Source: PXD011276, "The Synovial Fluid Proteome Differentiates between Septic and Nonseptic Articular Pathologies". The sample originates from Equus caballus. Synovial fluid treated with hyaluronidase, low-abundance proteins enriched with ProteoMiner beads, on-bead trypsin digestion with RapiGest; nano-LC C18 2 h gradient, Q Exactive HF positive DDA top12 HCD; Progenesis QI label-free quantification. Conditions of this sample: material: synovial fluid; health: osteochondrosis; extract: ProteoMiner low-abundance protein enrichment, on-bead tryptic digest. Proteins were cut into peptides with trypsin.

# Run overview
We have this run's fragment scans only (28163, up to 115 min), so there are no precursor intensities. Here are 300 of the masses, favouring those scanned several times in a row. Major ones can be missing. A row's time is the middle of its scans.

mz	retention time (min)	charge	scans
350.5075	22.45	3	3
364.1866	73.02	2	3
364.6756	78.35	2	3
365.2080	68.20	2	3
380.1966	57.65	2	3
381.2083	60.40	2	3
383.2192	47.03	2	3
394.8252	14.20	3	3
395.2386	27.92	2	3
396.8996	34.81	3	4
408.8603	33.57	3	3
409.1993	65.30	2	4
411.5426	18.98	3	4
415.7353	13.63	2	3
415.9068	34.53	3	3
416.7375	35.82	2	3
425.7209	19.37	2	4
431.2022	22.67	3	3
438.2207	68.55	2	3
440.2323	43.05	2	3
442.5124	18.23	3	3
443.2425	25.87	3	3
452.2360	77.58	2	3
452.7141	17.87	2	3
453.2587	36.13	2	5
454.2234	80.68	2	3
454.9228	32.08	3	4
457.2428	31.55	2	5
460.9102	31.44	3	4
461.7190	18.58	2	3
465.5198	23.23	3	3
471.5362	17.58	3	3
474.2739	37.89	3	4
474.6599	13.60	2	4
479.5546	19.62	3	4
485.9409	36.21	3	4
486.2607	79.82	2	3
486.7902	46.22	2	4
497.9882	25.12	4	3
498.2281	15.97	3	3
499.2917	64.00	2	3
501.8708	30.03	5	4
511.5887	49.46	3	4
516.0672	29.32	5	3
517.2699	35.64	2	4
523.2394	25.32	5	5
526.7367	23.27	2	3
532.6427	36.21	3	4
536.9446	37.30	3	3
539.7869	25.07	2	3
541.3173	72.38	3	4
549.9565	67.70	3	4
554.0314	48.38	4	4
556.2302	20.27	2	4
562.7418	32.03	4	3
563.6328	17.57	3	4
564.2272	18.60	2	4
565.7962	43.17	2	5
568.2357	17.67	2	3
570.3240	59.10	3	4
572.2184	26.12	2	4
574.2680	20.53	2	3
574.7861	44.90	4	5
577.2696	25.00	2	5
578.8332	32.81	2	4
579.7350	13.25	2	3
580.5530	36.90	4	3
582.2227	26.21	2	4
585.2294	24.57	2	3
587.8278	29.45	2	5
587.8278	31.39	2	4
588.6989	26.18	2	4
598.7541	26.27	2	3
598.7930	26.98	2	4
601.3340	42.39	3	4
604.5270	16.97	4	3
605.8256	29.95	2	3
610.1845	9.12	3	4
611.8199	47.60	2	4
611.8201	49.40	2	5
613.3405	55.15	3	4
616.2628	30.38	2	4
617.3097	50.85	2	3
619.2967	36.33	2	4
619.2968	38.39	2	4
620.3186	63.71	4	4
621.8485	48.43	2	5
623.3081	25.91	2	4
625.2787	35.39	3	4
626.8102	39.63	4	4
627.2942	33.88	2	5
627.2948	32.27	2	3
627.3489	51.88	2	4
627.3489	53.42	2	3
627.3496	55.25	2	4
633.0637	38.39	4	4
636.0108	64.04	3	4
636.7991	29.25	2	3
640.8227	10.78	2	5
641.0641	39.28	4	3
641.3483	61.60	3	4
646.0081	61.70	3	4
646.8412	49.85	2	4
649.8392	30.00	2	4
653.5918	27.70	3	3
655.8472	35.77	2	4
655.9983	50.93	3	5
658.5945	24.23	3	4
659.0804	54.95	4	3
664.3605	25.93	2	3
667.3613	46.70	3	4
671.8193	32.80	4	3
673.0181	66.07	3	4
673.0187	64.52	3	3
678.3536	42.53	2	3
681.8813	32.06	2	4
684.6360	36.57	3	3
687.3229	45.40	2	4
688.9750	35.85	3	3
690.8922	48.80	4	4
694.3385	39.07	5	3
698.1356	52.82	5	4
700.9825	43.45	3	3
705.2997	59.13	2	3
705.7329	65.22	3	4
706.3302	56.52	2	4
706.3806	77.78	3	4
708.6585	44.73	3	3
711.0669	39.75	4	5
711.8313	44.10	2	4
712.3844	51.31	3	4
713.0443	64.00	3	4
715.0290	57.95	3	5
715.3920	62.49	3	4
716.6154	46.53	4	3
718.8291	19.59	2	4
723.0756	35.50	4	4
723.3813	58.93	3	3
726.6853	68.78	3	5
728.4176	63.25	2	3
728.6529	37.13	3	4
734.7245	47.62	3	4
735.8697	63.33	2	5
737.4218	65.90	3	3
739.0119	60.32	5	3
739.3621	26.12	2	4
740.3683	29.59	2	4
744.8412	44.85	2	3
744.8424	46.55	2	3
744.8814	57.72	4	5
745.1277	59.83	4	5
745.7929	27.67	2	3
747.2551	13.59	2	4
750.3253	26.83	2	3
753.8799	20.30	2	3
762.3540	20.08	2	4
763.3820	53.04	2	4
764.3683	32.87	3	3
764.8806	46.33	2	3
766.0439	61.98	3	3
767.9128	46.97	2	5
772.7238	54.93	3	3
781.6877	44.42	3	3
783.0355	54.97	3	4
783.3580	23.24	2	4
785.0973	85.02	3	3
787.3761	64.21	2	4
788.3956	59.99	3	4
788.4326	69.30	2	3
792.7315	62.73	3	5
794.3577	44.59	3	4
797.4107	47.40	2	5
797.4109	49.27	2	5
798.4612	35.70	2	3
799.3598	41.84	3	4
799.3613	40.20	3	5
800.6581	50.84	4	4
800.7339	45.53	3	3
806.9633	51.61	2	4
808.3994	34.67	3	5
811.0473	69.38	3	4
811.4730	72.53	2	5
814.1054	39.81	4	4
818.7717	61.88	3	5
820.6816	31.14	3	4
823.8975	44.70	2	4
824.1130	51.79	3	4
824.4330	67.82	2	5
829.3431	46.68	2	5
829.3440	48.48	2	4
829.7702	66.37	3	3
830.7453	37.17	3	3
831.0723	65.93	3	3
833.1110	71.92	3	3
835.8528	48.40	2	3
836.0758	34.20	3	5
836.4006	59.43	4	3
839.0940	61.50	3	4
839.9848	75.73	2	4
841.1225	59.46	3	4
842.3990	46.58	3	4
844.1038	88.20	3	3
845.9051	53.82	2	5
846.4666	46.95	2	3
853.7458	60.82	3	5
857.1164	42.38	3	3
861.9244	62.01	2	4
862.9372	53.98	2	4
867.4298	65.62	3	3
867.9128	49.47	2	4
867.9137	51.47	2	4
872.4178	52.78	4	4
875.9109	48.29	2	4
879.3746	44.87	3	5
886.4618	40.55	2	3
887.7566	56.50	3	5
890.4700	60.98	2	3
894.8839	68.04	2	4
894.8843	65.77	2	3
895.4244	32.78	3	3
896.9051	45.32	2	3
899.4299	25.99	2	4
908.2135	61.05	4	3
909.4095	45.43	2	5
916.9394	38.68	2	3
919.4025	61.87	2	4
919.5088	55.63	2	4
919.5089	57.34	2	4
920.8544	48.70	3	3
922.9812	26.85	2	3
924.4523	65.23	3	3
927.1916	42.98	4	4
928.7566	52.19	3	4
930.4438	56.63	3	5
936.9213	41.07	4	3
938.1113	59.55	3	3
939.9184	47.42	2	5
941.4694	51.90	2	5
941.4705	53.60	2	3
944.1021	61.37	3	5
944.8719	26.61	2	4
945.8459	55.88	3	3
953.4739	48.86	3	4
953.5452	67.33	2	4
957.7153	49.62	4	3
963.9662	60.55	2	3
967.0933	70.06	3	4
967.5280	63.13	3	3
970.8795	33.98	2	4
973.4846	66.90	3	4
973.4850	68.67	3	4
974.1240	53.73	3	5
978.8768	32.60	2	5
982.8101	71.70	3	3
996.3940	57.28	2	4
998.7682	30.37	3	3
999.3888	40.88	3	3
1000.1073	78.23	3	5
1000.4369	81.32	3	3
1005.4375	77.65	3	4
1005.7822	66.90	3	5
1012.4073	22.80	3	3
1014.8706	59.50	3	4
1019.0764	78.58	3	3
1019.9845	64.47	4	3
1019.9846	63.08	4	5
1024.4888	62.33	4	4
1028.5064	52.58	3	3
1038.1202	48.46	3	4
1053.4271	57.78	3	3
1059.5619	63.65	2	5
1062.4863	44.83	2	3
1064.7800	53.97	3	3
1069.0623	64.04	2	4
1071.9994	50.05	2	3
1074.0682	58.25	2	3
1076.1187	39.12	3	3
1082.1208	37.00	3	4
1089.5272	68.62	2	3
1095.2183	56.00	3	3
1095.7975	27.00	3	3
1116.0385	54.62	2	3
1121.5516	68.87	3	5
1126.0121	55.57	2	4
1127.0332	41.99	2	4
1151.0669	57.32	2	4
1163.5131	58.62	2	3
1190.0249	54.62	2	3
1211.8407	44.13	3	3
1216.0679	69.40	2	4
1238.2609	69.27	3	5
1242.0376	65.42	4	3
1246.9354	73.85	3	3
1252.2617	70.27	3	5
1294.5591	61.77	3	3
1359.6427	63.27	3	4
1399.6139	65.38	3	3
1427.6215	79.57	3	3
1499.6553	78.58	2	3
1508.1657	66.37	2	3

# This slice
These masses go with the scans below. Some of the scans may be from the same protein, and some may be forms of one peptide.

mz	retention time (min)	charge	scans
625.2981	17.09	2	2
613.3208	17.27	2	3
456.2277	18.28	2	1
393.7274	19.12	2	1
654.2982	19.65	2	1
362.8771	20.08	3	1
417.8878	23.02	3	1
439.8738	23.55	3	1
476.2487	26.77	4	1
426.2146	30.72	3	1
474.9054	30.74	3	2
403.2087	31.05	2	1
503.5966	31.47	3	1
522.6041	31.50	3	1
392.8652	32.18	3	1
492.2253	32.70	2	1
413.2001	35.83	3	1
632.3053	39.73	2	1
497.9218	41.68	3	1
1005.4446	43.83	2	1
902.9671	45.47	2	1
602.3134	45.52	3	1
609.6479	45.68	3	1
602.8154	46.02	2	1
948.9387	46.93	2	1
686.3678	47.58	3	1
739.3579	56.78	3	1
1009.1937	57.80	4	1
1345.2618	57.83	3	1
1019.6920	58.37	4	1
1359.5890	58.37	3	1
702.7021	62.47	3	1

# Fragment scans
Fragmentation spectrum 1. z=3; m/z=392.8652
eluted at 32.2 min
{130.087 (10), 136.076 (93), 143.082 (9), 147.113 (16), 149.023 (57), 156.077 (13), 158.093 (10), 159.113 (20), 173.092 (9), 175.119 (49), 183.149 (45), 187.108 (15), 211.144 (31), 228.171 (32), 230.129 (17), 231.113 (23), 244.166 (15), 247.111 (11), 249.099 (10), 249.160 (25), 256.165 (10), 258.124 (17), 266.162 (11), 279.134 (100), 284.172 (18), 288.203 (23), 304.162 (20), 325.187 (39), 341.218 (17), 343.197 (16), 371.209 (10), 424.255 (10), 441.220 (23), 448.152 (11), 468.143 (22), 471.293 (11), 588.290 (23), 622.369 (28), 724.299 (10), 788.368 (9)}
Peak labels:
* 158.093 = y1-NH3
* 175.119 = y1
* 258.124 = b2-H2O
* 304.162 = y2
* 371.209 = b3-H2O
* 441.220 = y3
* 588.290 = y4
* 788.368 = y6
Proposed peptide: QFLAEFHER
Est. probability: 99%
Source protein: HtrA serine peptidase 4 (HTRA4, F6QQ32)

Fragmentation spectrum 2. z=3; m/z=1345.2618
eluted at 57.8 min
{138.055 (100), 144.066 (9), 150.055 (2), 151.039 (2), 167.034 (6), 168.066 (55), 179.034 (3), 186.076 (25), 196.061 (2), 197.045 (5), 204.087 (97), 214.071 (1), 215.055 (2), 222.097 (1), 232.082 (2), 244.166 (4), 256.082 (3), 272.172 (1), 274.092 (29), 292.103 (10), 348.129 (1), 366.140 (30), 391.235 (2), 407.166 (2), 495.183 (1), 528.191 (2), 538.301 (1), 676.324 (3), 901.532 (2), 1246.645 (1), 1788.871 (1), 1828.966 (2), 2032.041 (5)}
Peak labels:
* 138.055 = HexNAc fragment
* 144.066 = HexNAc fragment
* 168.066 = HexNAc-2H2O
* 186.076 = HexNAc-H2O
* 204.087 = HexNAc
* 244.166 = y2
* 274.092 = NeuAc-H2O
* 292.103 = NeuAc
* 366.140 = HexHexNAc
* 391.235 = y3
* 528.191 = Hex2HexNAc
* 538.301 = y4
* 901.532 = y7
* 1246.645 = y10
* 1828.966 = Y0
* 2032.041 = Y1
Proposed peptide: VQGANLTEDHILFFPK with an N-glycan of about 2205 Da, composition not settled
Est. probability: 90%
Source protein: TNF receptor associated factor 2 (TRAF2, A0A9L0R9Q4)

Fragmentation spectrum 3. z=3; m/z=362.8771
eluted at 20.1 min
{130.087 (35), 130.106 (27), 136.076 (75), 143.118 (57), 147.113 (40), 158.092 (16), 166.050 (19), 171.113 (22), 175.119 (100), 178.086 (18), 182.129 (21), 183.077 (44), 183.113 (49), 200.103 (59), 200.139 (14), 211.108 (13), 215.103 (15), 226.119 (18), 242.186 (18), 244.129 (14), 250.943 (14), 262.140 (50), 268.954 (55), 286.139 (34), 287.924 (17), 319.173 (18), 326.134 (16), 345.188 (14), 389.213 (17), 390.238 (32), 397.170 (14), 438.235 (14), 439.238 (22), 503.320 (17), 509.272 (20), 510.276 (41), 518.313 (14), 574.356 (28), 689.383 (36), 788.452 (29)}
Peak labels:
* 130.087 = y1-NH3
* 143.118 = a2
* 147.113 = y1
* 171.113 = b2
* 244.129 = y2-H2O
* 262.140 = y2
* 286.139 = internal VDA
* 390.238 = y3
* 503.320 = y4
* 574.356 = y5
* 689.383 = y6
* 788.452 = y7
Proposed peptide: VAQVDALKDK
Est. probability: 99%
Source protein: Cytokine like 1 (CYTL1, F6WCB7)

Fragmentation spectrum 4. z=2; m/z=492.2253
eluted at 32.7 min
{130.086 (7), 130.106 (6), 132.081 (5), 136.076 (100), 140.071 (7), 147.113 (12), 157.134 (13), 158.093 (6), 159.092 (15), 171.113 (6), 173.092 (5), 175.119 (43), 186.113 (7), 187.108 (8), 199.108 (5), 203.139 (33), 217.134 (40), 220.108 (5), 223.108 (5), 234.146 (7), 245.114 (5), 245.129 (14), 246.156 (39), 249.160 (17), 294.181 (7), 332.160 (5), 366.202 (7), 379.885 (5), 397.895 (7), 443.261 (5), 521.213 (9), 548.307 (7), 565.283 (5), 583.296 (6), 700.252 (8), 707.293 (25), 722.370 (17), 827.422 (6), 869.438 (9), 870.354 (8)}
Peak labels:
* 136.076 = Imm-Y
* 158.093 = y1-NH3
* 159.092 = Imm-W
* 175.119 = y1
* 246.156 = y2
* 249.160 = a2
* 521.213 = y4
* 707.293 = y5
* 870.354 = y6
Proposed peptide: IYWC(+57.02)DAR
Est. probability: 99%
Source protein: Prolow-density lipoprotein receptor-related protein 1 (LRP1, F6PMY4)

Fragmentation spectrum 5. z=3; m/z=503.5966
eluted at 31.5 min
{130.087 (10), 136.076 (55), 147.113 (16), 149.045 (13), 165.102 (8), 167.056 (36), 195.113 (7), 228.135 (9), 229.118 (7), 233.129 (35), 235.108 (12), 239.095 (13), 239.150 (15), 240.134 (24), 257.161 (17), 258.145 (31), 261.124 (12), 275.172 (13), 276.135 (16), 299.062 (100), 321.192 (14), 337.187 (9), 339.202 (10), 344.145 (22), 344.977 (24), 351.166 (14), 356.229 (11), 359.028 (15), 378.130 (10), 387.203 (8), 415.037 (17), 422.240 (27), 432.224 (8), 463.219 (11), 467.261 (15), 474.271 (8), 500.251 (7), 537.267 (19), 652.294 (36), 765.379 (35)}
Peak labels:
* 130.087 = y1-NH3
* 136.076 = Imm-Y
* 147.113 = y1
* 228.135 = internal VQ
* 229.118 = internal LD
* 233.129 = internal PY-CO
* 239.150 = b2-H2O
* 240.134 = b2-NH3
* 257.161 = b2
* 258.145 = y2-NH3
* 261.124 = internal PY
* 275.172 = y2
* 276.135 = internal FQ
* 339.202 = b3-NH3
* 344.145 = internal LDD
* 356.229 = b3
* 378.130 = internal DDF
* 422.240 = y3
* 467.261 = b4-NH3
* 537.267 = y4
* 652.294 = y5
* 765.379 = y6
Proposed peptide: QKVQPYLDDFQK
Est. probability: 99%
Source protein: Apolipoprotein A-I (APOA1, A0A9L0RR06)

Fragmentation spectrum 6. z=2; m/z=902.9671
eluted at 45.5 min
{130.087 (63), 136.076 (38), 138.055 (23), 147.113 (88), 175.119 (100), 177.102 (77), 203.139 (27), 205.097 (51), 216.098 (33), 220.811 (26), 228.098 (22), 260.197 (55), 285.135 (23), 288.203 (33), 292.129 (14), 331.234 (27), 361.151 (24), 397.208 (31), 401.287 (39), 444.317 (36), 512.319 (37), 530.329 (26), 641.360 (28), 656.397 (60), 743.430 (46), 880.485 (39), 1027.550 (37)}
Peak labels:
* 130.087 = y1-NH3
* 147.113 = y1
* 177.102 = a2
* 205.097 = b2
* 216.098 = internal SQ
* 260.197 = y2
* 285.135 = internal FH
* 292.129 = b3
* 331.234 = y3
* 361.151 = b4-H2O
* 397.208 = internal PDLA
* 444.317 = y4
* 656.397 = y6
* 743.430 = y7
* 880.485 = y8
* 1027.550 = y9
Proposed peptide: GFSSASQIFHSPDLAIK
Est. probability: 99%
Source protein: Serpin family G member 1 (SERPING1, F7CZW9)

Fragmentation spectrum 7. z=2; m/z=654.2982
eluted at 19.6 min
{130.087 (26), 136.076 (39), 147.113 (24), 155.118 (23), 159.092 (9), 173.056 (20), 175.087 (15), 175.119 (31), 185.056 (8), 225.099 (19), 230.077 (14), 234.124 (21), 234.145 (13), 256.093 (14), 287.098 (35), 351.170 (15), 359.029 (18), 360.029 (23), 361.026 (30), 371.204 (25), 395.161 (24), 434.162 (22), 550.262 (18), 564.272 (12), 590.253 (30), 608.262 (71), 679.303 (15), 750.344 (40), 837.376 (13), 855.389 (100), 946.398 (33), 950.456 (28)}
Peak labels:
* 130.087 = y1-NH3
* 136.076 = Imm-Y
* 147.113 = y1
* 173.056 = b2
* 230.077 = b3
* 234.145 = y2
* 287.098 = b4
* 550.262 = y4
* 679.303 = y5
* 750.344 = y6
* 950.456 = y8
Proposed peptide: DGGGASLAEYH(+15.99)SK
Est. probability: 50%
Source protein: Apolipoprotein A-I (APOA1, A0A9L0RR06), if the peptide is right

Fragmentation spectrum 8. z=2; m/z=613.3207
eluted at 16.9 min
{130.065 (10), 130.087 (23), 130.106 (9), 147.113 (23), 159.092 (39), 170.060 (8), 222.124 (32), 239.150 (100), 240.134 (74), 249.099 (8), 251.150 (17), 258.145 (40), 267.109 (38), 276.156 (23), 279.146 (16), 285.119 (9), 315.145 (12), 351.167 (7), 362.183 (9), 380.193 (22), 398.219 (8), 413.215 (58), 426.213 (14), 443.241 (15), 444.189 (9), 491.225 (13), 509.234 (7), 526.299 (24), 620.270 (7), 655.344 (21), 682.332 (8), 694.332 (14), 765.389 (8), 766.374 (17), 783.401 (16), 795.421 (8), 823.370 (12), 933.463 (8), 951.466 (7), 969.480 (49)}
Peak labels:
* 130.087 = y1-NH3
* 147.113 = y1
* 159.092 = Imm-W
* 239.150 = b2-H2O
* 240.134 = b2-NH3
* 249.099 = internal HE-H2O
* 251.150 = internal LH
* 258.145 = y2-H2O
* 267.109 = internal HE
* 276.156 = y2
* 315.145 = internal WQ
* 362.183 = internal ELH-H2O
* 380.193 = internal ELH
* 413.215 = y3
* 426.213 = b3-NH3
* 443.241 = b3
* 444.189 = internal WQE
* 509.234 = internal ELHE
* 526.299 = y4
* 655.344 = y5
* 682.332 = b5-H2O
* 765.389 = y6-H2O
* 766.374 = y6-NH3
* 783.401 = y6
* 795.421 = b6-H2O
* 933.463 = b7-NH3
* 951.466 = y7-H2O
* 969.480 = y7
Proposed peptide: QKWQELHEK
Est. probability: 99%
Source protein: Apolipoprotein A-I (APOA1, A0A9L0RR06)

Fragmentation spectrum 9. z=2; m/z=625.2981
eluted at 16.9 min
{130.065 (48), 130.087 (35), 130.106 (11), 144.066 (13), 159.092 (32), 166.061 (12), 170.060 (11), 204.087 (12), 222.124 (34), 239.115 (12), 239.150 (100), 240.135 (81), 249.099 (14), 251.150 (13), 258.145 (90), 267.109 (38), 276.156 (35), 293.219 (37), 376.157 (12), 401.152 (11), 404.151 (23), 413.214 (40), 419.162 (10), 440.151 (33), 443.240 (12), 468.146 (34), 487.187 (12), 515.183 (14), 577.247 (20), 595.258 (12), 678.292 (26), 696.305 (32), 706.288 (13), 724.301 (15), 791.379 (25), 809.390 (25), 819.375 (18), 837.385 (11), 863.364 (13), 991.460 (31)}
Against scan 8, this peptide measures about 23.95 Da heavier. Recurring here: scan 8's b3, y2 and y3.
Peak labels:
* 130.087 = y1-NH3
* 159.092 = Imm-W
* 239.115 = internal HE-CO
* 239.150 = b2-H2O
* 240.135 = b2-NH3
* 249.099 = internal HE-H2O
* 251.150 = internal LH
* 258.145 = y2-H2O
* 267.109 = internal HE
* 276.156 = y2
* 404.151 = internal E(+23.96)LH
* 413.214 = y3
* 443.240 = b3
* 468.146 = internal WQE(+23.96)
* 696.305 = a5
* 706.288 = b5-H2O
* 724.301 = b5
* 809.390 = a6
* 819.375 = b6-H2O
* 837.385 = b6
Proposed peptide: QKWQELHEK with an aluminium ion in place of three protons (+23.958 Da); the site is not settled
Est. probability: 90%
Source protein: Apolipoprotein A-I (APOA1, A0A9L0RR06)

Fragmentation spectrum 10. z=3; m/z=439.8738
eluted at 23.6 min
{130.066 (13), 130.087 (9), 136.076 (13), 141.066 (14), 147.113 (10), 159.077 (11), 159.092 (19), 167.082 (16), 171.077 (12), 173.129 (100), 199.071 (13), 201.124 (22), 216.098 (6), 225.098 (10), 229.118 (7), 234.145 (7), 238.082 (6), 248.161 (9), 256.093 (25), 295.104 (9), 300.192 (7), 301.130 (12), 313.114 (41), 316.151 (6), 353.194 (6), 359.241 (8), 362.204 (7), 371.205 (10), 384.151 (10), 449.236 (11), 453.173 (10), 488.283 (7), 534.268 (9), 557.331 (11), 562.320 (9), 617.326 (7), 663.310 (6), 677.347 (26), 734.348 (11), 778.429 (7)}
Peak labels:
* 130.087 = y1-NH3
* 136.076 = Imm-Y
* 147.113 = y1
* 171.077 = a2
* 199.071 = b2
* 216.098 = internal GAS
* 234.145 = y2
* 238.082 = b3-H2O
* 256.093 = b3
* 295.104 = b4-H2O
* 313.114 = b4
* 353.194 = y3-H2O
* 371.205 = y3
* 384.151 = b5
* 453.173 = b6-H2O
* 534.268 = y4
* 663.310 = y5
* 734.348 = y6
Proposed peptide: (+26.02)-DGGGASLAEYHSK
Est. probability: 90%
Source protein: Apolipoprotein A-I (APOA1, A0A9L0RR06)

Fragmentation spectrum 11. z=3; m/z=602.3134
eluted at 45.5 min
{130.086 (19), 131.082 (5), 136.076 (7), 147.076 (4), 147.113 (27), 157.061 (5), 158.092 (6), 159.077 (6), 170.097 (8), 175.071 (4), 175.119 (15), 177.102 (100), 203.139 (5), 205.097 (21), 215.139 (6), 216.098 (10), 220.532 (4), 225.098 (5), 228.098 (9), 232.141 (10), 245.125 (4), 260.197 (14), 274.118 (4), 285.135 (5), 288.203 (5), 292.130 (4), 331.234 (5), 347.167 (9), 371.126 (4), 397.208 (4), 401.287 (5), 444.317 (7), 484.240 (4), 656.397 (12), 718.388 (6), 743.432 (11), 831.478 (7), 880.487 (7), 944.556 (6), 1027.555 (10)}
Same neutral mass as scan 6, at another charge and at about the same time. The peaks in common include scan 6's y1, y2, y3, y4, y6, y7, y8 and y9.
Peak labels:
* 130.086 = y1-NH3
* 131.082 = internal SA-CO
* 147.076 = internal SS-CO
* 147.113 = y1
* 157.061 = internal SS-H2O
* 159.077 = internal SA
* 175.071 = internal SS
* 177.102 = a2
* 205.097 = b2
* 216.098 = internal SQ
* 225.098 = internal HS
* 260.197 = y2
* 274.118 = b3-H2O
* 285.135 = internal FH
* 292.130 = b3
* 331.234 = y3
* 397.208 = internal PDLA
* 444.317 = y4
* 656.397 = y6
* 743.432 = y7
* 880.487 = y8
* 1027.555 = y9
Proposed peptide: GFSSASQIFHSPDLAIK
Est. probability: 99%
Source protein: Serpin family G member 1 (SERPING1, F7CZW9)

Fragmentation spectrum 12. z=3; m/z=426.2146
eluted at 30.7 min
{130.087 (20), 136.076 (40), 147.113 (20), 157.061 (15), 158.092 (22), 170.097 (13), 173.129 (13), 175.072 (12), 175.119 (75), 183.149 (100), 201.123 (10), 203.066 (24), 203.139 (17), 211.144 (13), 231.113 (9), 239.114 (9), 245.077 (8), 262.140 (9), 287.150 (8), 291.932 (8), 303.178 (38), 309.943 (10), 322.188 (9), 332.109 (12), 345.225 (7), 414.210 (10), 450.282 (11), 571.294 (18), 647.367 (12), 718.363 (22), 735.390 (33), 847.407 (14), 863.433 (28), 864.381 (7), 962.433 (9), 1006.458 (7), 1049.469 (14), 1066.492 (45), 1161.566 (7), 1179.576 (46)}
Peak labels:
* 158.092 = y1-NH3
* 173.129 = a2
* 175.119 = y1
* 201.123 = b2
* 303.178 = y2
* 414.210 = y3-NH3
Proposed peptide: ISAGSGEFPQQR
Est. probability: 90%
Source protein: Transmembrane protein 217 (TMEM217, A0A3Q2ICE4)

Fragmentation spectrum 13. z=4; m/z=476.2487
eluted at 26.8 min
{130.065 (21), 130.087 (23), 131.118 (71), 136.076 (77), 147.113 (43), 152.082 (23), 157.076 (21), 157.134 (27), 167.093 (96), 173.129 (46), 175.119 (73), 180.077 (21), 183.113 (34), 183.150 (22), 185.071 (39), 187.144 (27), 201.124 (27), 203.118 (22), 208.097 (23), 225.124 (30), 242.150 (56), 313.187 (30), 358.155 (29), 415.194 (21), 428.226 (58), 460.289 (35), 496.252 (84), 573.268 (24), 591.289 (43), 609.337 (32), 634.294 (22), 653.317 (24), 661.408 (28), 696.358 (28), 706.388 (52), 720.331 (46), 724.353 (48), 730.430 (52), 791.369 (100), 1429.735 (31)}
Peak labels:
* 130.087 = y1-NH3
* 136.076 = Imm-Y
* 147.113 = y1
* 225.124 = b2-NH3
* 242.150 = b2
* 313.187 = b3
* 428.226 = y3
* 591.289 = y4
* 720.331 = y5
* 791.369 = y6
Proposed peptide: LQALKDGGGASLAEYH(+57.02)SK
Est. probability: 40%
Source protein: Apolipoprotein A-I (APOA1, A0A9L0RR06), if the peptide is right

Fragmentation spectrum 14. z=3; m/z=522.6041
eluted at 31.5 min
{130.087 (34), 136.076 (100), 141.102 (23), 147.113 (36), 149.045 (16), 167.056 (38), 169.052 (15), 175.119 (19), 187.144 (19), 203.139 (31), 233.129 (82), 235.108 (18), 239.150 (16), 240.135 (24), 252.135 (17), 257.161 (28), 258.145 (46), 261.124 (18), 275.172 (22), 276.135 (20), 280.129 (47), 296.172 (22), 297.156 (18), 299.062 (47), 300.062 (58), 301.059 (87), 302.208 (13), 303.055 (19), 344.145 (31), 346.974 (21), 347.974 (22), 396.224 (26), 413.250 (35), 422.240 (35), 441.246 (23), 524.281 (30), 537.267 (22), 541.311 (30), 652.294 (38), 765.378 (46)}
Relative to scan 5, the neutral mass is about 57.02 Da heavier. Recurring here: that scan's y1, y2, y3, y4, y5 and y6. Moved by the same mass: that scan's b3 to 413.250.
Peak labels:
* 130.087 = y1-NH3
* 136.076 = Imm-Y
* 147.113 = y1
* 233.129 = internal PY-CO
* 257.161 = y2-H2O
* 258.145 = y2-NH3
* 261.124 = internal PY
* 275.172 = y2
* 276.135 = internal FQ
* 296.172 = b2-H2O
* 297.156 = b2-NH3
* 344.145 = internal LDD
* 396.224 = b3-NH3
* 413.250 = b3
* 422.240 = y3
* 524.281 = b4-NH3
* 537.267 = y4
* 541.311 = b4
* 652.294 = y5
* 765.378 = y6
Proposed peptide: (+57.02)-QKVQPYLDDFQK
Est. probability: 55%
Alternatives: QK(+57.02)VQPYLDDFQK, probability 10%
Source protein: Apolipoprotein A-I (APOA1, A0A9L0RR06), if the peptide is right

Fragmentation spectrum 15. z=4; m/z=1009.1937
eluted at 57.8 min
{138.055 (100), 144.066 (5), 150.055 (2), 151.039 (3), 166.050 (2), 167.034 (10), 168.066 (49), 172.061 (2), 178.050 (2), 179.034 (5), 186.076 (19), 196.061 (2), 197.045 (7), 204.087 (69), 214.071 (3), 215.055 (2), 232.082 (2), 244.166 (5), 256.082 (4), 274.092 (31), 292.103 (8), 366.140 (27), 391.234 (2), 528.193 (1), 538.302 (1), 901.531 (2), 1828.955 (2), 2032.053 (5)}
Peak labels:
* 138.055 = HexNAc fragment
* 144.066 = HexNAc fragment
* 168.066 = HexNAc-2H2O
* 186.076 = HexNAc-H2O
* 204.087 = HexNAc
* 244.166 = y2
* 274.092 = NeuAc-H2O
* 292.103 = NeuAc
* 366.140 = HexHexNAc
* 391.234 = y3
* 528.193 = Hex2HexNAc
* 538.302 = y4
* 901.531 = y7
* 1828.955 = Y0
* 2032.053 = Y1
Proposed peptide: VQGAN(+2204.77)LTEDHILFFPK
Est. probability: 90%
Source protein: TNF receptor associated factor 2 (TRAF2, A0A9L0R9Q4)

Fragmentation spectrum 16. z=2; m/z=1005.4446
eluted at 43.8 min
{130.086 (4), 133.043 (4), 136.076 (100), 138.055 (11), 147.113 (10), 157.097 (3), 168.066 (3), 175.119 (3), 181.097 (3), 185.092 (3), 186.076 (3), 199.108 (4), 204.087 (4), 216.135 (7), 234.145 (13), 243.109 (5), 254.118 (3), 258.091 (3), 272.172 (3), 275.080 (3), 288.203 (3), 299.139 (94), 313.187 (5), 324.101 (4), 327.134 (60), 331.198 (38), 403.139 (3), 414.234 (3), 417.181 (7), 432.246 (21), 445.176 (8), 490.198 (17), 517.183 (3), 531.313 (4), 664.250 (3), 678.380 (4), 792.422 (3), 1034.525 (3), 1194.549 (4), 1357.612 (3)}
Peak labels:
* 130.086 = y1-NH3
* 133.043 = Imm-C(cam)
* 136.076 = Imm-Y
* 147.113 = y1
* 157.097 = internal PS-CO
* 181.097 = internal TP-H2O
* 185.092 = internal PS
* 199.108 = internal TP
* 216.135 = y2-H2O
* 234.145 = y2
* 243.109 = internal NQ
* 275.080 = internal C(+57.02)N
* 299.139 = a2
* 313.187 = y3-H2O
* 324.101 = internal YC(+57.02)
* 327.134 = b2
* 331.198 = y3
* 403.139 = internal C(+57.02)NQ
* 414.234 = y4-H2O
* 432.246 = y4
* 490.198 = b3
* 517.183 = internal C(+57.02)NQN
* 531.313 = y5
* 678.380 = y6
* 792.422 = y7
* 1034.525 = y9
* 1194.549 = y10
* 1357.612 = y11
Proposed peptide: YYYYYC(+57.02)NQNFVTPSK
Est. probability: 75%

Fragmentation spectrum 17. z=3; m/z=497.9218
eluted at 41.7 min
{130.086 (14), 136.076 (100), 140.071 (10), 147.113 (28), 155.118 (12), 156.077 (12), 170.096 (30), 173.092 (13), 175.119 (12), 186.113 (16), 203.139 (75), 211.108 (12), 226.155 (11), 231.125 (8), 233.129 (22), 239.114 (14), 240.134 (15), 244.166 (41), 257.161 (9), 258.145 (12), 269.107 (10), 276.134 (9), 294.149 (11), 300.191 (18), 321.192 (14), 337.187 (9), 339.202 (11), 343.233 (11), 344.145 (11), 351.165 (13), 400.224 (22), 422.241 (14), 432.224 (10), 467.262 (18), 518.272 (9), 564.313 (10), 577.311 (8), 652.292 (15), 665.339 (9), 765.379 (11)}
Against scan 5, the neutral mass is about 17.02 Da lighter. Shared peaks include that scan's y1, y3, y5 and y6. Shifted by that mass: that scan's b2 to 240.134, b3 to 339.202.
Peak labels:
* 130.086 = y1-NH3
* 136.076 = Imm-Y
* 147.113 = y1
* 240.134 = b2
* 257.161 = y2-H2O
* 258.145 = y2-NH3
* 321.192 = b3-H2O
* 339.202 = b3
* 344.145 = internal LDD
* 422.241 = y3
* 467.262 = b4
* 564.313 = b5
* 652.292 = y5
* 765.379 = y6
Proposed peptide: (-17.03)-QKVQPYLDDFQK
Est. probability: 99%
Source protein: Apolipoprotein A-I (APOA1, A0A9L0RR06)

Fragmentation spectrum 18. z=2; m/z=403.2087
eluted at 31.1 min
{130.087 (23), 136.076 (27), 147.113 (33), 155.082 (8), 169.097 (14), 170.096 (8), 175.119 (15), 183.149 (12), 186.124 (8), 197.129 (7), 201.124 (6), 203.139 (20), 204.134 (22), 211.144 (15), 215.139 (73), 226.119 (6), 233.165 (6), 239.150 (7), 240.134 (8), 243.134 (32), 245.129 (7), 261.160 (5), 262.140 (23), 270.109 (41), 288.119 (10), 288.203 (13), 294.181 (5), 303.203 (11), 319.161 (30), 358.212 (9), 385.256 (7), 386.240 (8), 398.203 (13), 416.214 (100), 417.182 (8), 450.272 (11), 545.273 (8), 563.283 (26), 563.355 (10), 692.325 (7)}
Peak labels:
* 130.087 = y1-NH3
* 147.113 = y1
* 155.082 = internal PG
* 215.139 = a2
* 243.134 = b2
* 245.129 = internal FP
* 262.140 = y2
* 270.109 = internal PGD
* 319.161 = y3
* 398.203 = y4-H2O
* 416.214 = y4
* 545.273 = y5-H2O
* 563.283 = y5
* 692.325 = y6
Proposed peptide: LEFPGDK
Est. probability: 99%
Source protein: Transferrin receptor protein 1 (TFRC, Q2V905)

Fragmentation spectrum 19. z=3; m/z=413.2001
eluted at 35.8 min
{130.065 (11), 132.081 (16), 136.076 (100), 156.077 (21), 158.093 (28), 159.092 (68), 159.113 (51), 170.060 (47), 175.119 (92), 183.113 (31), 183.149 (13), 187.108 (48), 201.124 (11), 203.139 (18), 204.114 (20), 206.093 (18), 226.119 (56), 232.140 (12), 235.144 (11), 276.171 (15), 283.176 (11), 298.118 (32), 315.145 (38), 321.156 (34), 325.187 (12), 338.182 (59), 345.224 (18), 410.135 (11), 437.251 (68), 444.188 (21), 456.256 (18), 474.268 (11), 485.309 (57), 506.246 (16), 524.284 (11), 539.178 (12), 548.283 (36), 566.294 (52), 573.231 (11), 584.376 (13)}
Peak labels:
* 136.076 = Imm-Y
* 158.093 = y1-NH3
* 159.092 = Imm-W
* 175.119 = y1
* 298.118 = b2-NH3
* 315.145 = b2
* 321.156 = y2-NH3
* 338.182 = y2
* 437.251 = y3
* 444.188 = b3
* 548.283 = y4-H2O
* 566.294 = y4
* 573.231 = b4
Proposed peptide: WQEEVEVYR
Est. probability: 99%
Source protein: Apolipoprotein A-I (APOA1, A0A9L0RR06)

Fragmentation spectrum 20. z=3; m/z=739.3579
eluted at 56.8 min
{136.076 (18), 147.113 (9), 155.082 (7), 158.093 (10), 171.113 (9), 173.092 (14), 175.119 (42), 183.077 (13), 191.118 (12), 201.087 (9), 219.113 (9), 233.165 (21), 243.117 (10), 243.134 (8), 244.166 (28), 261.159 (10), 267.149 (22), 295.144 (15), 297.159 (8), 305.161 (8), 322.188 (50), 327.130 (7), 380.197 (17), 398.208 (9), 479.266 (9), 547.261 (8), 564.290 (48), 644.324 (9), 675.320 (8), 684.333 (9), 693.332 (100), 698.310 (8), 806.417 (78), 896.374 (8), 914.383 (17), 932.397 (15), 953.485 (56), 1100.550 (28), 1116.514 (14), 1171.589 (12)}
Peak labels:
* 158.093 = y1-NH3
* 173.092 = a2
* 175.119 = y1
* 183.077 = b2-H2O
* 191.118 = internal AF-CO
* 201.087 = b2
* 219.113 = internal AF
* 233.165 = internal FI-CO
* 243.134 = internal IE
* 261.159 = internal FI
* 267.149 = internal FF-CO
* 295.144 = internal FF
* 305.161 = y2-NH3
* 322.188 = y2
* 327.130 = b4-H2O
* 479.266 = internal LAFF
* 547.261 = y4-NH3
* 564.290 = y4
* 675.320 = y5-H2O
* 693.332 = y5
* 698.310 = b7-H2O
* 806.417 = y6
* 914.383 = b9-H2O
* 932.397 = b9
* 953.485 = y7
* 1100.550 = y8
* 1116.514 = b11
* 1171.589 = y9
Proposed peptide: EAGSQKDESLAFFIENQFR
Est. probability: 99%
Source protein: Transferrin receptor protein 1 (TFRC, Q2V905)

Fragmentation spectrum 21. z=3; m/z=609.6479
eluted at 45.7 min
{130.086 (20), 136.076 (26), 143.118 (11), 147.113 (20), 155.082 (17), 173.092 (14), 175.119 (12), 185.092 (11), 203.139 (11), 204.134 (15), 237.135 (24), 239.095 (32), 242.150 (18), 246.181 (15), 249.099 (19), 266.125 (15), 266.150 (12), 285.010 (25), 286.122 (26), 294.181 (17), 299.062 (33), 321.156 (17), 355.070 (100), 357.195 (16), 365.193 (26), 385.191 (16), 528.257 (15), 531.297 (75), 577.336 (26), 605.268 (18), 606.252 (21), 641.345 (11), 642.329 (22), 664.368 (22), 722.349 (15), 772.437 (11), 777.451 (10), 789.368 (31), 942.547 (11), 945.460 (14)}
Peak labels:
* 130.086 = y1-NH3
* 147.113 = y1
* 249.099 = b2-NH3
* 266.125 = b2
* 294.181 = y2
* 577.336 = y5
* 605.268 = b5-H2O
* 606.252 = b5-NH3
* 664.368 = y6
* 722.349 = b6
* 777.451 = y7
Proposed peptide: QHLEDVEQALSPSVFK
Est. probability: 90%
Source protein: Serpin family G member 1 (SERPING1, F7CZW9)

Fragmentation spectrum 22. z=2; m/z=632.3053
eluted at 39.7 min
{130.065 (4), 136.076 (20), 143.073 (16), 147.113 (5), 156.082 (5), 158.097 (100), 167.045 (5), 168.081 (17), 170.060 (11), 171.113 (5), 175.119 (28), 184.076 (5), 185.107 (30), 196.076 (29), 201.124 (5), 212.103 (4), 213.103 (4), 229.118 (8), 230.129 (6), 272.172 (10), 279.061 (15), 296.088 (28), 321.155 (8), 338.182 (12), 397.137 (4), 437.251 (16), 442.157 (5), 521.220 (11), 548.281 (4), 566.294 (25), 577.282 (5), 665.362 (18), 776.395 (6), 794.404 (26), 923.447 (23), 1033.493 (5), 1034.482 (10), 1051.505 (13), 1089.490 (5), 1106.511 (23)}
Compared with scan 19, the neutral mass is about 26.02 Da heavier. The peaks in common include that scan's y1, y2, y3 and y4.
Peak labels:
* 136.076 = Imm-Y
* 175.119 = y1
* 185.107 = a1
* 201.124 = internal EV-CO
* 213.103 = b1
* 229.118 = internal EV
* 321.155 = y2-NH3
* 338.182 = y2
* 437.251 = y3
* 548.281 = y4-H2O
* 566.294 = y4
* 665.362 = y5
* 776.395 = y6-H2O
* 794.404 = y6
* 923.447 = y7
* 1033.493 = y8-H2O
* 1034.482 = y8-NH3
* 1051.505 = y8
* 1089.490 = b8
Proposed peptide: (+26.02)-WQEEVEVYR
Est. probability: 90%
Source protein: Apolipoprotein A-I (APOA1, A0A9L0RR06)

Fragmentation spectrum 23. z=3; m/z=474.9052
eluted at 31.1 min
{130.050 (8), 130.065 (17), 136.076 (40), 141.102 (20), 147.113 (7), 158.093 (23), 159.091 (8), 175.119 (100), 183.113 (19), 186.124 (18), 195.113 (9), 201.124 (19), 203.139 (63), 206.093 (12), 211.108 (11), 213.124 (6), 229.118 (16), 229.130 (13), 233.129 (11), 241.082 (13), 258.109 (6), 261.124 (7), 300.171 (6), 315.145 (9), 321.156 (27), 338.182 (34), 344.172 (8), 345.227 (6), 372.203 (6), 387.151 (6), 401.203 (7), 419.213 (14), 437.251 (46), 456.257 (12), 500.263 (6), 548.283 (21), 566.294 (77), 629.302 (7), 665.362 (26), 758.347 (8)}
Compared with scan 19, the neutral mass is about 185.12 Da heavier. Shared peaks include that scan's y1, y2, y3 and y4. Shifted by that mass: scan 19's b2 to 500.263 (b3 here), b3 to 629.302 (b4 here), b4 to 758.347 (b5 here).
Peak labels:
* 136.076 = Imm-Y
* 158.093 = y1-NH3
* 159.091 = Imm-W
* 175.119 = y1
* 186.124 = b1
* 201.124 = internal EV-CO
* 211.108 = internal EV-H2O
* 229.118 = internal EV
* 258.109 = internal QE
* 315.145 = internal WQ
* 321.156 = y2-NH3
* 338.182 = y2
* 372.203 = b2
* 387.151 = internal QEE
* 437.251 = y3
* 500.263 = b3
* 548.283 = y4-H2O
* 566.294 = y4
* 629.302 = b4
* 665.362 = y5
* 758.347 = b5
Proposed peptide: (+57.02)-KWQEEVEVYR
Est. probability: 80%
Alternatives: K(+57.02)WQEEVEVYR, probability 10%
Source protein: Apolipoprotein A-I (APOA1, A0A9L0RR06)

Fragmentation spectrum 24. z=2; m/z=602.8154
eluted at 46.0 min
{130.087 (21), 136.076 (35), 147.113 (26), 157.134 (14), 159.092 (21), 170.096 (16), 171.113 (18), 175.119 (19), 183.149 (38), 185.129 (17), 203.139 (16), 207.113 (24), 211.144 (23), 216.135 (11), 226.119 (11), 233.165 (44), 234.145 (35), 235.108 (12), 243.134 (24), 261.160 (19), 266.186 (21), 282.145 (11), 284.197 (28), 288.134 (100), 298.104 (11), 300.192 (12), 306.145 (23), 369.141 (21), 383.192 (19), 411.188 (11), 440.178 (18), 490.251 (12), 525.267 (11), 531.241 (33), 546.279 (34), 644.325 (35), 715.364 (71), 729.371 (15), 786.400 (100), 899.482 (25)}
Peak labels:
* 130.087 = y1-NH3
* 147.113 = y1
* 157.134 = internal LA-CO
* 185.129 = internal LA
* 207.113 = internal SF-CO
* 216.135 = y2-H2O
* 233.165 = internal FL-CO
* 234.145 = y2
* 235.108 = internal SF
* 261.160 = internal FL
* 282.145 = internal AID(-18.01)
* 288.134 = b3-H2O
* 298.104 = internal D(-18.01)EA
* 306.145 = b3
* 411.188 = internal AID(-18.01)E
* 531.241 = y5
* 644.325 = y6
* 715.364 = y7
* 786.400 = y8
* 899.482 = y9
Proposed peptide: ASFLAAID(-18.01)EASK
Est. probability: 50%
Alternatives: ASFLAAIDE(-18.01)ASK, probability 30%; ASFLAAIDEAS(-18.01)K, probability 5%
Source protein: Apolipoprotein A-I (APOA1, A0A9L0RR06)

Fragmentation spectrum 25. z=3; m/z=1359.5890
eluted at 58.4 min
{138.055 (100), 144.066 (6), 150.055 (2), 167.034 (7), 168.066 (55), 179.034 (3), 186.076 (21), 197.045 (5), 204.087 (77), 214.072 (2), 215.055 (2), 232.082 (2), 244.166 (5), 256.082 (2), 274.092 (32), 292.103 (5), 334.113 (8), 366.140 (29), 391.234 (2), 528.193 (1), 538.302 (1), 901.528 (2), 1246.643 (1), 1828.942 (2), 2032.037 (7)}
Peak labels: none made
Proposed peptide: unassigned

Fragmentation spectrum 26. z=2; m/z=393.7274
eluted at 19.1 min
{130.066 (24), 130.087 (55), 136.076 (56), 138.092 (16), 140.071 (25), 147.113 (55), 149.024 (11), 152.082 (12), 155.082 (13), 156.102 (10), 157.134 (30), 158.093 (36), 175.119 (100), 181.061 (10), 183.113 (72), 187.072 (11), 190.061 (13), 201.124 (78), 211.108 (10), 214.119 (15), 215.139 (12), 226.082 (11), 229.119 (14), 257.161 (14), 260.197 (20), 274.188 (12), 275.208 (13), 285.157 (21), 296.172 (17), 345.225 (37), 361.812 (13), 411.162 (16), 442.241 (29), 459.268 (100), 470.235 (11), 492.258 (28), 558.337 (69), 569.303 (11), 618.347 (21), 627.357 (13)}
Peak labels:
* 158.093 = y1-NH3
* 175.119 = y1
* 201.124 = a2
* 211.108 = b2-H2O
* 214.119 = internal VN
* 229.119 = b2
* 257.161 = y2-NH3
* 274.188 = y2
* 285.157 = internal VNA
* 345.225 = y3
* 442.241 = y4-NH3
* 459.268 = y4
* 558.337 = y5
Proposed peptide: EVVNAVR
Est. probability: 90%
Source protein: Collagen alpha-3(VI) chain (COL6A3, A0A5F5PTP6)

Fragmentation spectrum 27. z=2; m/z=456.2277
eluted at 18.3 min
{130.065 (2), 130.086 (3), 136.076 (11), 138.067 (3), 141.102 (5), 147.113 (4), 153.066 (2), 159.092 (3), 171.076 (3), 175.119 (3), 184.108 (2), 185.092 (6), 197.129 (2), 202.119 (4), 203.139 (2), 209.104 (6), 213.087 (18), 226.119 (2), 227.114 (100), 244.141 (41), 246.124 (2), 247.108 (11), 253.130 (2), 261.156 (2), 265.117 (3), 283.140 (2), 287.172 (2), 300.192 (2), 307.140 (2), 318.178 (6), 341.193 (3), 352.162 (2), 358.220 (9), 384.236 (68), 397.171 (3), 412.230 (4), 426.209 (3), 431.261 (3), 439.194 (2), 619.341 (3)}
Peak labels:
* 130.086 = y1-NH3
* 136.076 = Imm-Y
* 147.113 = y1
* 261.156 = y2
* 265.117 = a2
* 318.178 = y3
* 431.261 = y4
* 619.341 = y6
Proposed peptide: EYSTIGNK
Est. probability: 90%
Source protein: Lipocalin/cytosolic fatty-acid binding domain-containing protein (LOC100050100, A0A9L0RPN5)

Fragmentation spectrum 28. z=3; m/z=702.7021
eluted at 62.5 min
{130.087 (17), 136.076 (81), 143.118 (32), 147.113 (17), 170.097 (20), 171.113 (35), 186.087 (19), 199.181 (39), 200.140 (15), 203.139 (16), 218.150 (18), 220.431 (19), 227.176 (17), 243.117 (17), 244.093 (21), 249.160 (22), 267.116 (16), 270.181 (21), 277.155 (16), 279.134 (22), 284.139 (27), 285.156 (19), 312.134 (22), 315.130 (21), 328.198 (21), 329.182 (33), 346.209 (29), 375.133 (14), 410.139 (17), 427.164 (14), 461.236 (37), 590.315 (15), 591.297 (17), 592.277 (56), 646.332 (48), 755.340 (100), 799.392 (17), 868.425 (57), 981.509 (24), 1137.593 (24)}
Peak labels:
* 130.087 = y1-NH3
* 136.076 = Imm-Y
* 143.118 = a2
* 147.113 = y1
* 171.113 = b2
* 186.087 = internal AN
* 199.181 = internal LI-CO
* 200.140 = y2-H2O
* 218.150 = y2
* 227.176 = internal LI
* 244.093 = internal DQ
* 249.160 = internal IY-CO
* 270.181 = internal GVL
* 277.155 = internal IY
* 285.156 = b3
* 315.130 = internal NAE
* 328.198 = y3-H2O
* 329.182 = y3-NH3
* 346.209 = y3
* 375.133 = internal MDQ
* 410.139 = internal YMD
* 461.236 = y4
* 592.277 = y5
* 755.340 = y6
* 799.392 = b8
* 868.425 = y7
* 981.509 = y8
* 1137.593 = y10
Proposed peptide: VANAESLNAVGVLIYMDQAK
Est. probability: 99%
Source protein: Transferrin receptor protein 1 (TFRC, Q2V905)

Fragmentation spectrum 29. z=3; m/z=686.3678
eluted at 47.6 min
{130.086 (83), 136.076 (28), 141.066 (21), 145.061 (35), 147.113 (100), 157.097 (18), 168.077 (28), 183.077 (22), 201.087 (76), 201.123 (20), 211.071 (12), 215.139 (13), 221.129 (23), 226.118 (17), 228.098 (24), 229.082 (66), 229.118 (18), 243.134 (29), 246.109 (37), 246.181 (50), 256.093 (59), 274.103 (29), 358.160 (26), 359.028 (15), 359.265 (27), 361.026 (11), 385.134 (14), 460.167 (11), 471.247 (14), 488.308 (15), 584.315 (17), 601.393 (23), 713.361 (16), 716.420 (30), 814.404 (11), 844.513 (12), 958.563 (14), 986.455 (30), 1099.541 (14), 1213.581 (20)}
Peak labels:
* 130.086 = y1-NH3
* 145.061 = a1
* 147.113 = y1
* 201.123 = internal DL-CO
* 215.139 = internal EL-CO
* 229.118 = internal DL
* 243.134 = internal EL
* 246.109 = a2
* 246.181 = y2
* 256.093 = b2-H2O
* 274.103 = b2
* 358.160 = internal DLE
* 359.265 = y3
* 385.134 = b3-H2O
* 460.167 = b4
* 471.247 = internal DLEL
* 488.308 = y4
* 601.393 = y5
* 716.420 = y6
* 844.513 = y7
* 958.563 = y8
* 986.455 = b8
* 1099.541 = b9
* 1213.581 = b10
Proposed peptide: (+57.02)-DTEGLRQELNKDLELVK
Est. probability: 75%
Source protein: Apolipoprotein A-I (APOA1, A0A9L0RR06), if the peptide is right

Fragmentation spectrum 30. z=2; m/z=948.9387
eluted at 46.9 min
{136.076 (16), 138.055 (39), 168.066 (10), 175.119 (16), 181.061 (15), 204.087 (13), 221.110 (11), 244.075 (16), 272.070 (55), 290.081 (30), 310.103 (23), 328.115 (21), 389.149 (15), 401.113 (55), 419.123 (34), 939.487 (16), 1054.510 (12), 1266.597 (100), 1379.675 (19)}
Peak labels:
* 136.076 = Imm-Y
* 175.119 = y1
* 272.070 = b2-H2O
* 290.081 = b2
* 328.115 = internal PDD
* 389.149 = internal C(+57.02)EV
* 401.113 = b3-H2O
* 419.123 = b3
* 939.487 = y8
* 1054.510 = y9
* 1266.597 = y11
* 1379.675 = y12
Proposed peptide: EC(+57.02)EVLPDDTVSSLYNR
Est. probability: 90%
Source protein: 10-formyltetrahydrofolate dehydrogenase (ALDH1L1, H9H007)

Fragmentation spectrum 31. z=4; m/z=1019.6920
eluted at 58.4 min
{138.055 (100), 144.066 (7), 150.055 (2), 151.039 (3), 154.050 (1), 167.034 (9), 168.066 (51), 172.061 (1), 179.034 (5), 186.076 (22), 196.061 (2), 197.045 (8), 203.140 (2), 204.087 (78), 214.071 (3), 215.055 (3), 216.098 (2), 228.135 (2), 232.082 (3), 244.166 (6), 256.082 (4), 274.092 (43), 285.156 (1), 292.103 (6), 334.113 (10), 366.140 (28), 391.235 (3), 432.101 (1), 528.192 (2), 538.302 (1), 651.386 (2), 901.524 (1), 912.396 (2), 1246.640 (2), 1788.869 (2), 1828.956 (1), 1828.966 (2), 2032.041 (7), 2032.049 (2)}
Peak labels:
* 138.055 = HexNAc fragment
* 144.066 = HexNAc fragment
* 168.066 = HexNAc-2H2O
* 186.076 = HexNAc-H2O
* 204.087 = HexNAc
* 228.135 = b2
* 244.166 = y2
* 274.092 = NeuAc-H2O
* 285.156 = b3
* 292.103 = NeuAc
* 366.140 = HexHexNAc
* 391.235 = y3
* 528.192 = Hex2HexNAc
* 538.302 = y4
* 651.386 = y5
* 901.524 = y7
* 1246.640 = y10
* 1828.956 = Y0
* 2032.041 = Y1
Proposed peptide: VQGAN(+2245.80)LTEDHILFFPK as its M+1 isotope
Est. probability: 90%
Source protein: TNF receptor associated factor 2 (TRAF2, A0A9L0R9Q4)

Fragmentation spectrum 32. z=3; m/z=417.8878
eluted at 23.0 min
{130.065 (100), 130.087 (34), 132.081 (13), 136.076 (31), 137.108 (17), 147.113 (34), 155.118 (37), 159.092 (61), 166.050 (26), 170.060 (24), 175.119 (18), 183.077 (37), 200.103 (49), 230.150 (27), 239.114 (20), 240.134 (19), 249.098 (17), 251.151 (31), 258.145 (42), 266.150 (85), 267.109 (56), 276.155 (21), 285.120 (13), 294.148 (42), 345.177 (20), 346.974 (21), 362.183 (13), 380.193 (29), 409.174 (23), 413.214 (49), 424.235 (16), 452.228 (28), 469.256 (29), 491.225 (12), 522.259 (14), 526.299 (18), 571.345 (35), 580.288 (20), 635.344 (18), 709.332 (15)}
Peak labels:
* 130.087 = y1-NH3
* 147.113 = y1
* 159.092 = Imm-W
* 258.145 = y2-H2O
* 266.150 = b2-NH3
* 276.155 = y2
* 362.183 = internal ELH-H2O
* 380.193 = internal ELH
* 413.214 = y3
* 452.228 = b3-NH3
* 469.256 = b3
* 526.299 = y4
* 580.288 = b4-NH3
* 709.332 = b5-NH3
Proposed peptide: (+26.02)-QKWQELHEK
Est. probability: 40%
Source protein: Apolipoprotein A-I (APOA1, A0A9L0RR06), if the peptide is right

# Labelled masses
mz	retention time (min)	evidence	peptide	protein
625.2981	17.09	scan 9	QKWQELHEK and an aluminium ion in place of three protons (+23.958 Da), position not fixed by the fragments	APOA1
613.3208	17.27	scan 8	QKWQELHEK	APOA1
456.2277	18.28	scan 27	EYSTIGNK	Lipocalin/cytosolic fatty-acid binding domain-containing protein (A0A9L0RPN5)
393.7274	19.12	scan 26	EVVNAVR	COL6A3
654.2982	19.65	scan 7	DGGGASLAEYH(+15.99)SK (uncertain)	APOA1, if the peptide is right
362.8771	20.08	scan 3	VAQVDALKDK	CYTL1
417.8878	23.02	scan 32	(+26.02)-QKWQELHEK (only a guess)	APOA1, if the peptide is right
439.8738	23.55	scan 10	(+26.02)-DGGGASLAEYHSK	APOA1
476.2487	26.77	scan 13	LQALKDGGGASLAEYH(+57.02)SK (only a guess)	APOA1, if the peptide is right
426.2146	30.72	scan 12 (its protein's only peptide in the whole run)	ISAGSGEFPQQR	TMEM217 (rests on one peptide)
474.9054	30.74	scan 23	(+57.02)-KWQEEVEVYR (site uncertain)	APOA1
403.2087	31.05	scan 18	LEFPGDK	TFRC
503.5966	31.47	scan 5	QKVQPYLDDFQK	APOA1
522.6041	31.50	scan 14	(+57.02)-QKVQPYLDDFQK (uncertain)	APOA1, if the peptide is right
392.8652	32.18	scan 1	QFLAEFHER	HTRA4
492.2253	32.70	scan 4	IYWC(+57.02)DAR	LRP1
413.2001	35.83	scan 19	WQEEVEVYR	APOA1
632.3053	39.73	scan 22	(+26.02)-WQEEVEVYR	APOA1
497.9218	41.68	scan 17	(-17.03)-QKVQPYLDDFQK	APOA1
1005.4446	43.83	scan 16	YYYYYC(+57.02)NQNFVTPSK (uncertain)	-
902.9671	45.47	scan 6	GFSSASQIFHSPDLAIK	SERPING1
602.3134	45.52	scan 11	GFSSASQIFHSPDLAIK	SERPING1
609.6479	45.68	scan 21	QHLEDVEQALSPSVFK	SERPING1
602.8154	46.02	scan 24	ASFLAAID(-18.01)EASK (site uncertain)	APOA1
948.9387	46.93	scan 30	EC(+57.02)EVLPDDTVSSLYNR	ALDH1L1
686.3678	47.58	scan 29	(+57.02)-DTEGLRQELNKDLELVK (uncertain)	APOA1, if the peptide is right
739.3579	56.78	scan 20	EAGSQKDESLAFFIENQFR	TFRC
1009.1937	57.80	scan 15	VQGAN(+2204.77)LTEDHILFFPK	TRAF2
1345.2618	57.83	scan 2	VQGANLTEDHILFFPK plus an N-glycan near 2205 Da; its composition is open	TRAF2
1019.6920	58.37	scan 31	VQGAN(+2245.80)LTEDHILFFPK as its M+1 isotope	TRAF2
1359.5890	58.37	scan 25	not assigned	-
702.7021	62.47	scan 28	VANAESLNAVGVLIYMDQAK	TFRC

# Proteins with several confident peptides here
- Scans 5, 8, 9, 10, 17, 19, 22, 23 and 24: 6 peptides of Apolipoprotein A-I (APOA1, A0A9L0RR06). These scans cover residues 118-148, 191-203 and 235-246 of its 251 residues. Scans 7, 13, 14, 29 and 32 may belong here too.
- Scans 6, 11 and 21: 2 peptides of Serpin family G member 1 (SERPING1, F7CZW9). These scans cover residues 285-301 and 433-448 of its 568 residues.
- Scans 18, 20 and 28: 3 peptides of Transferrin receptor protein 1 (TFRC, Q2V905). These scans cover residues 162-180, 275-294 and 372-378 of its 767 residues.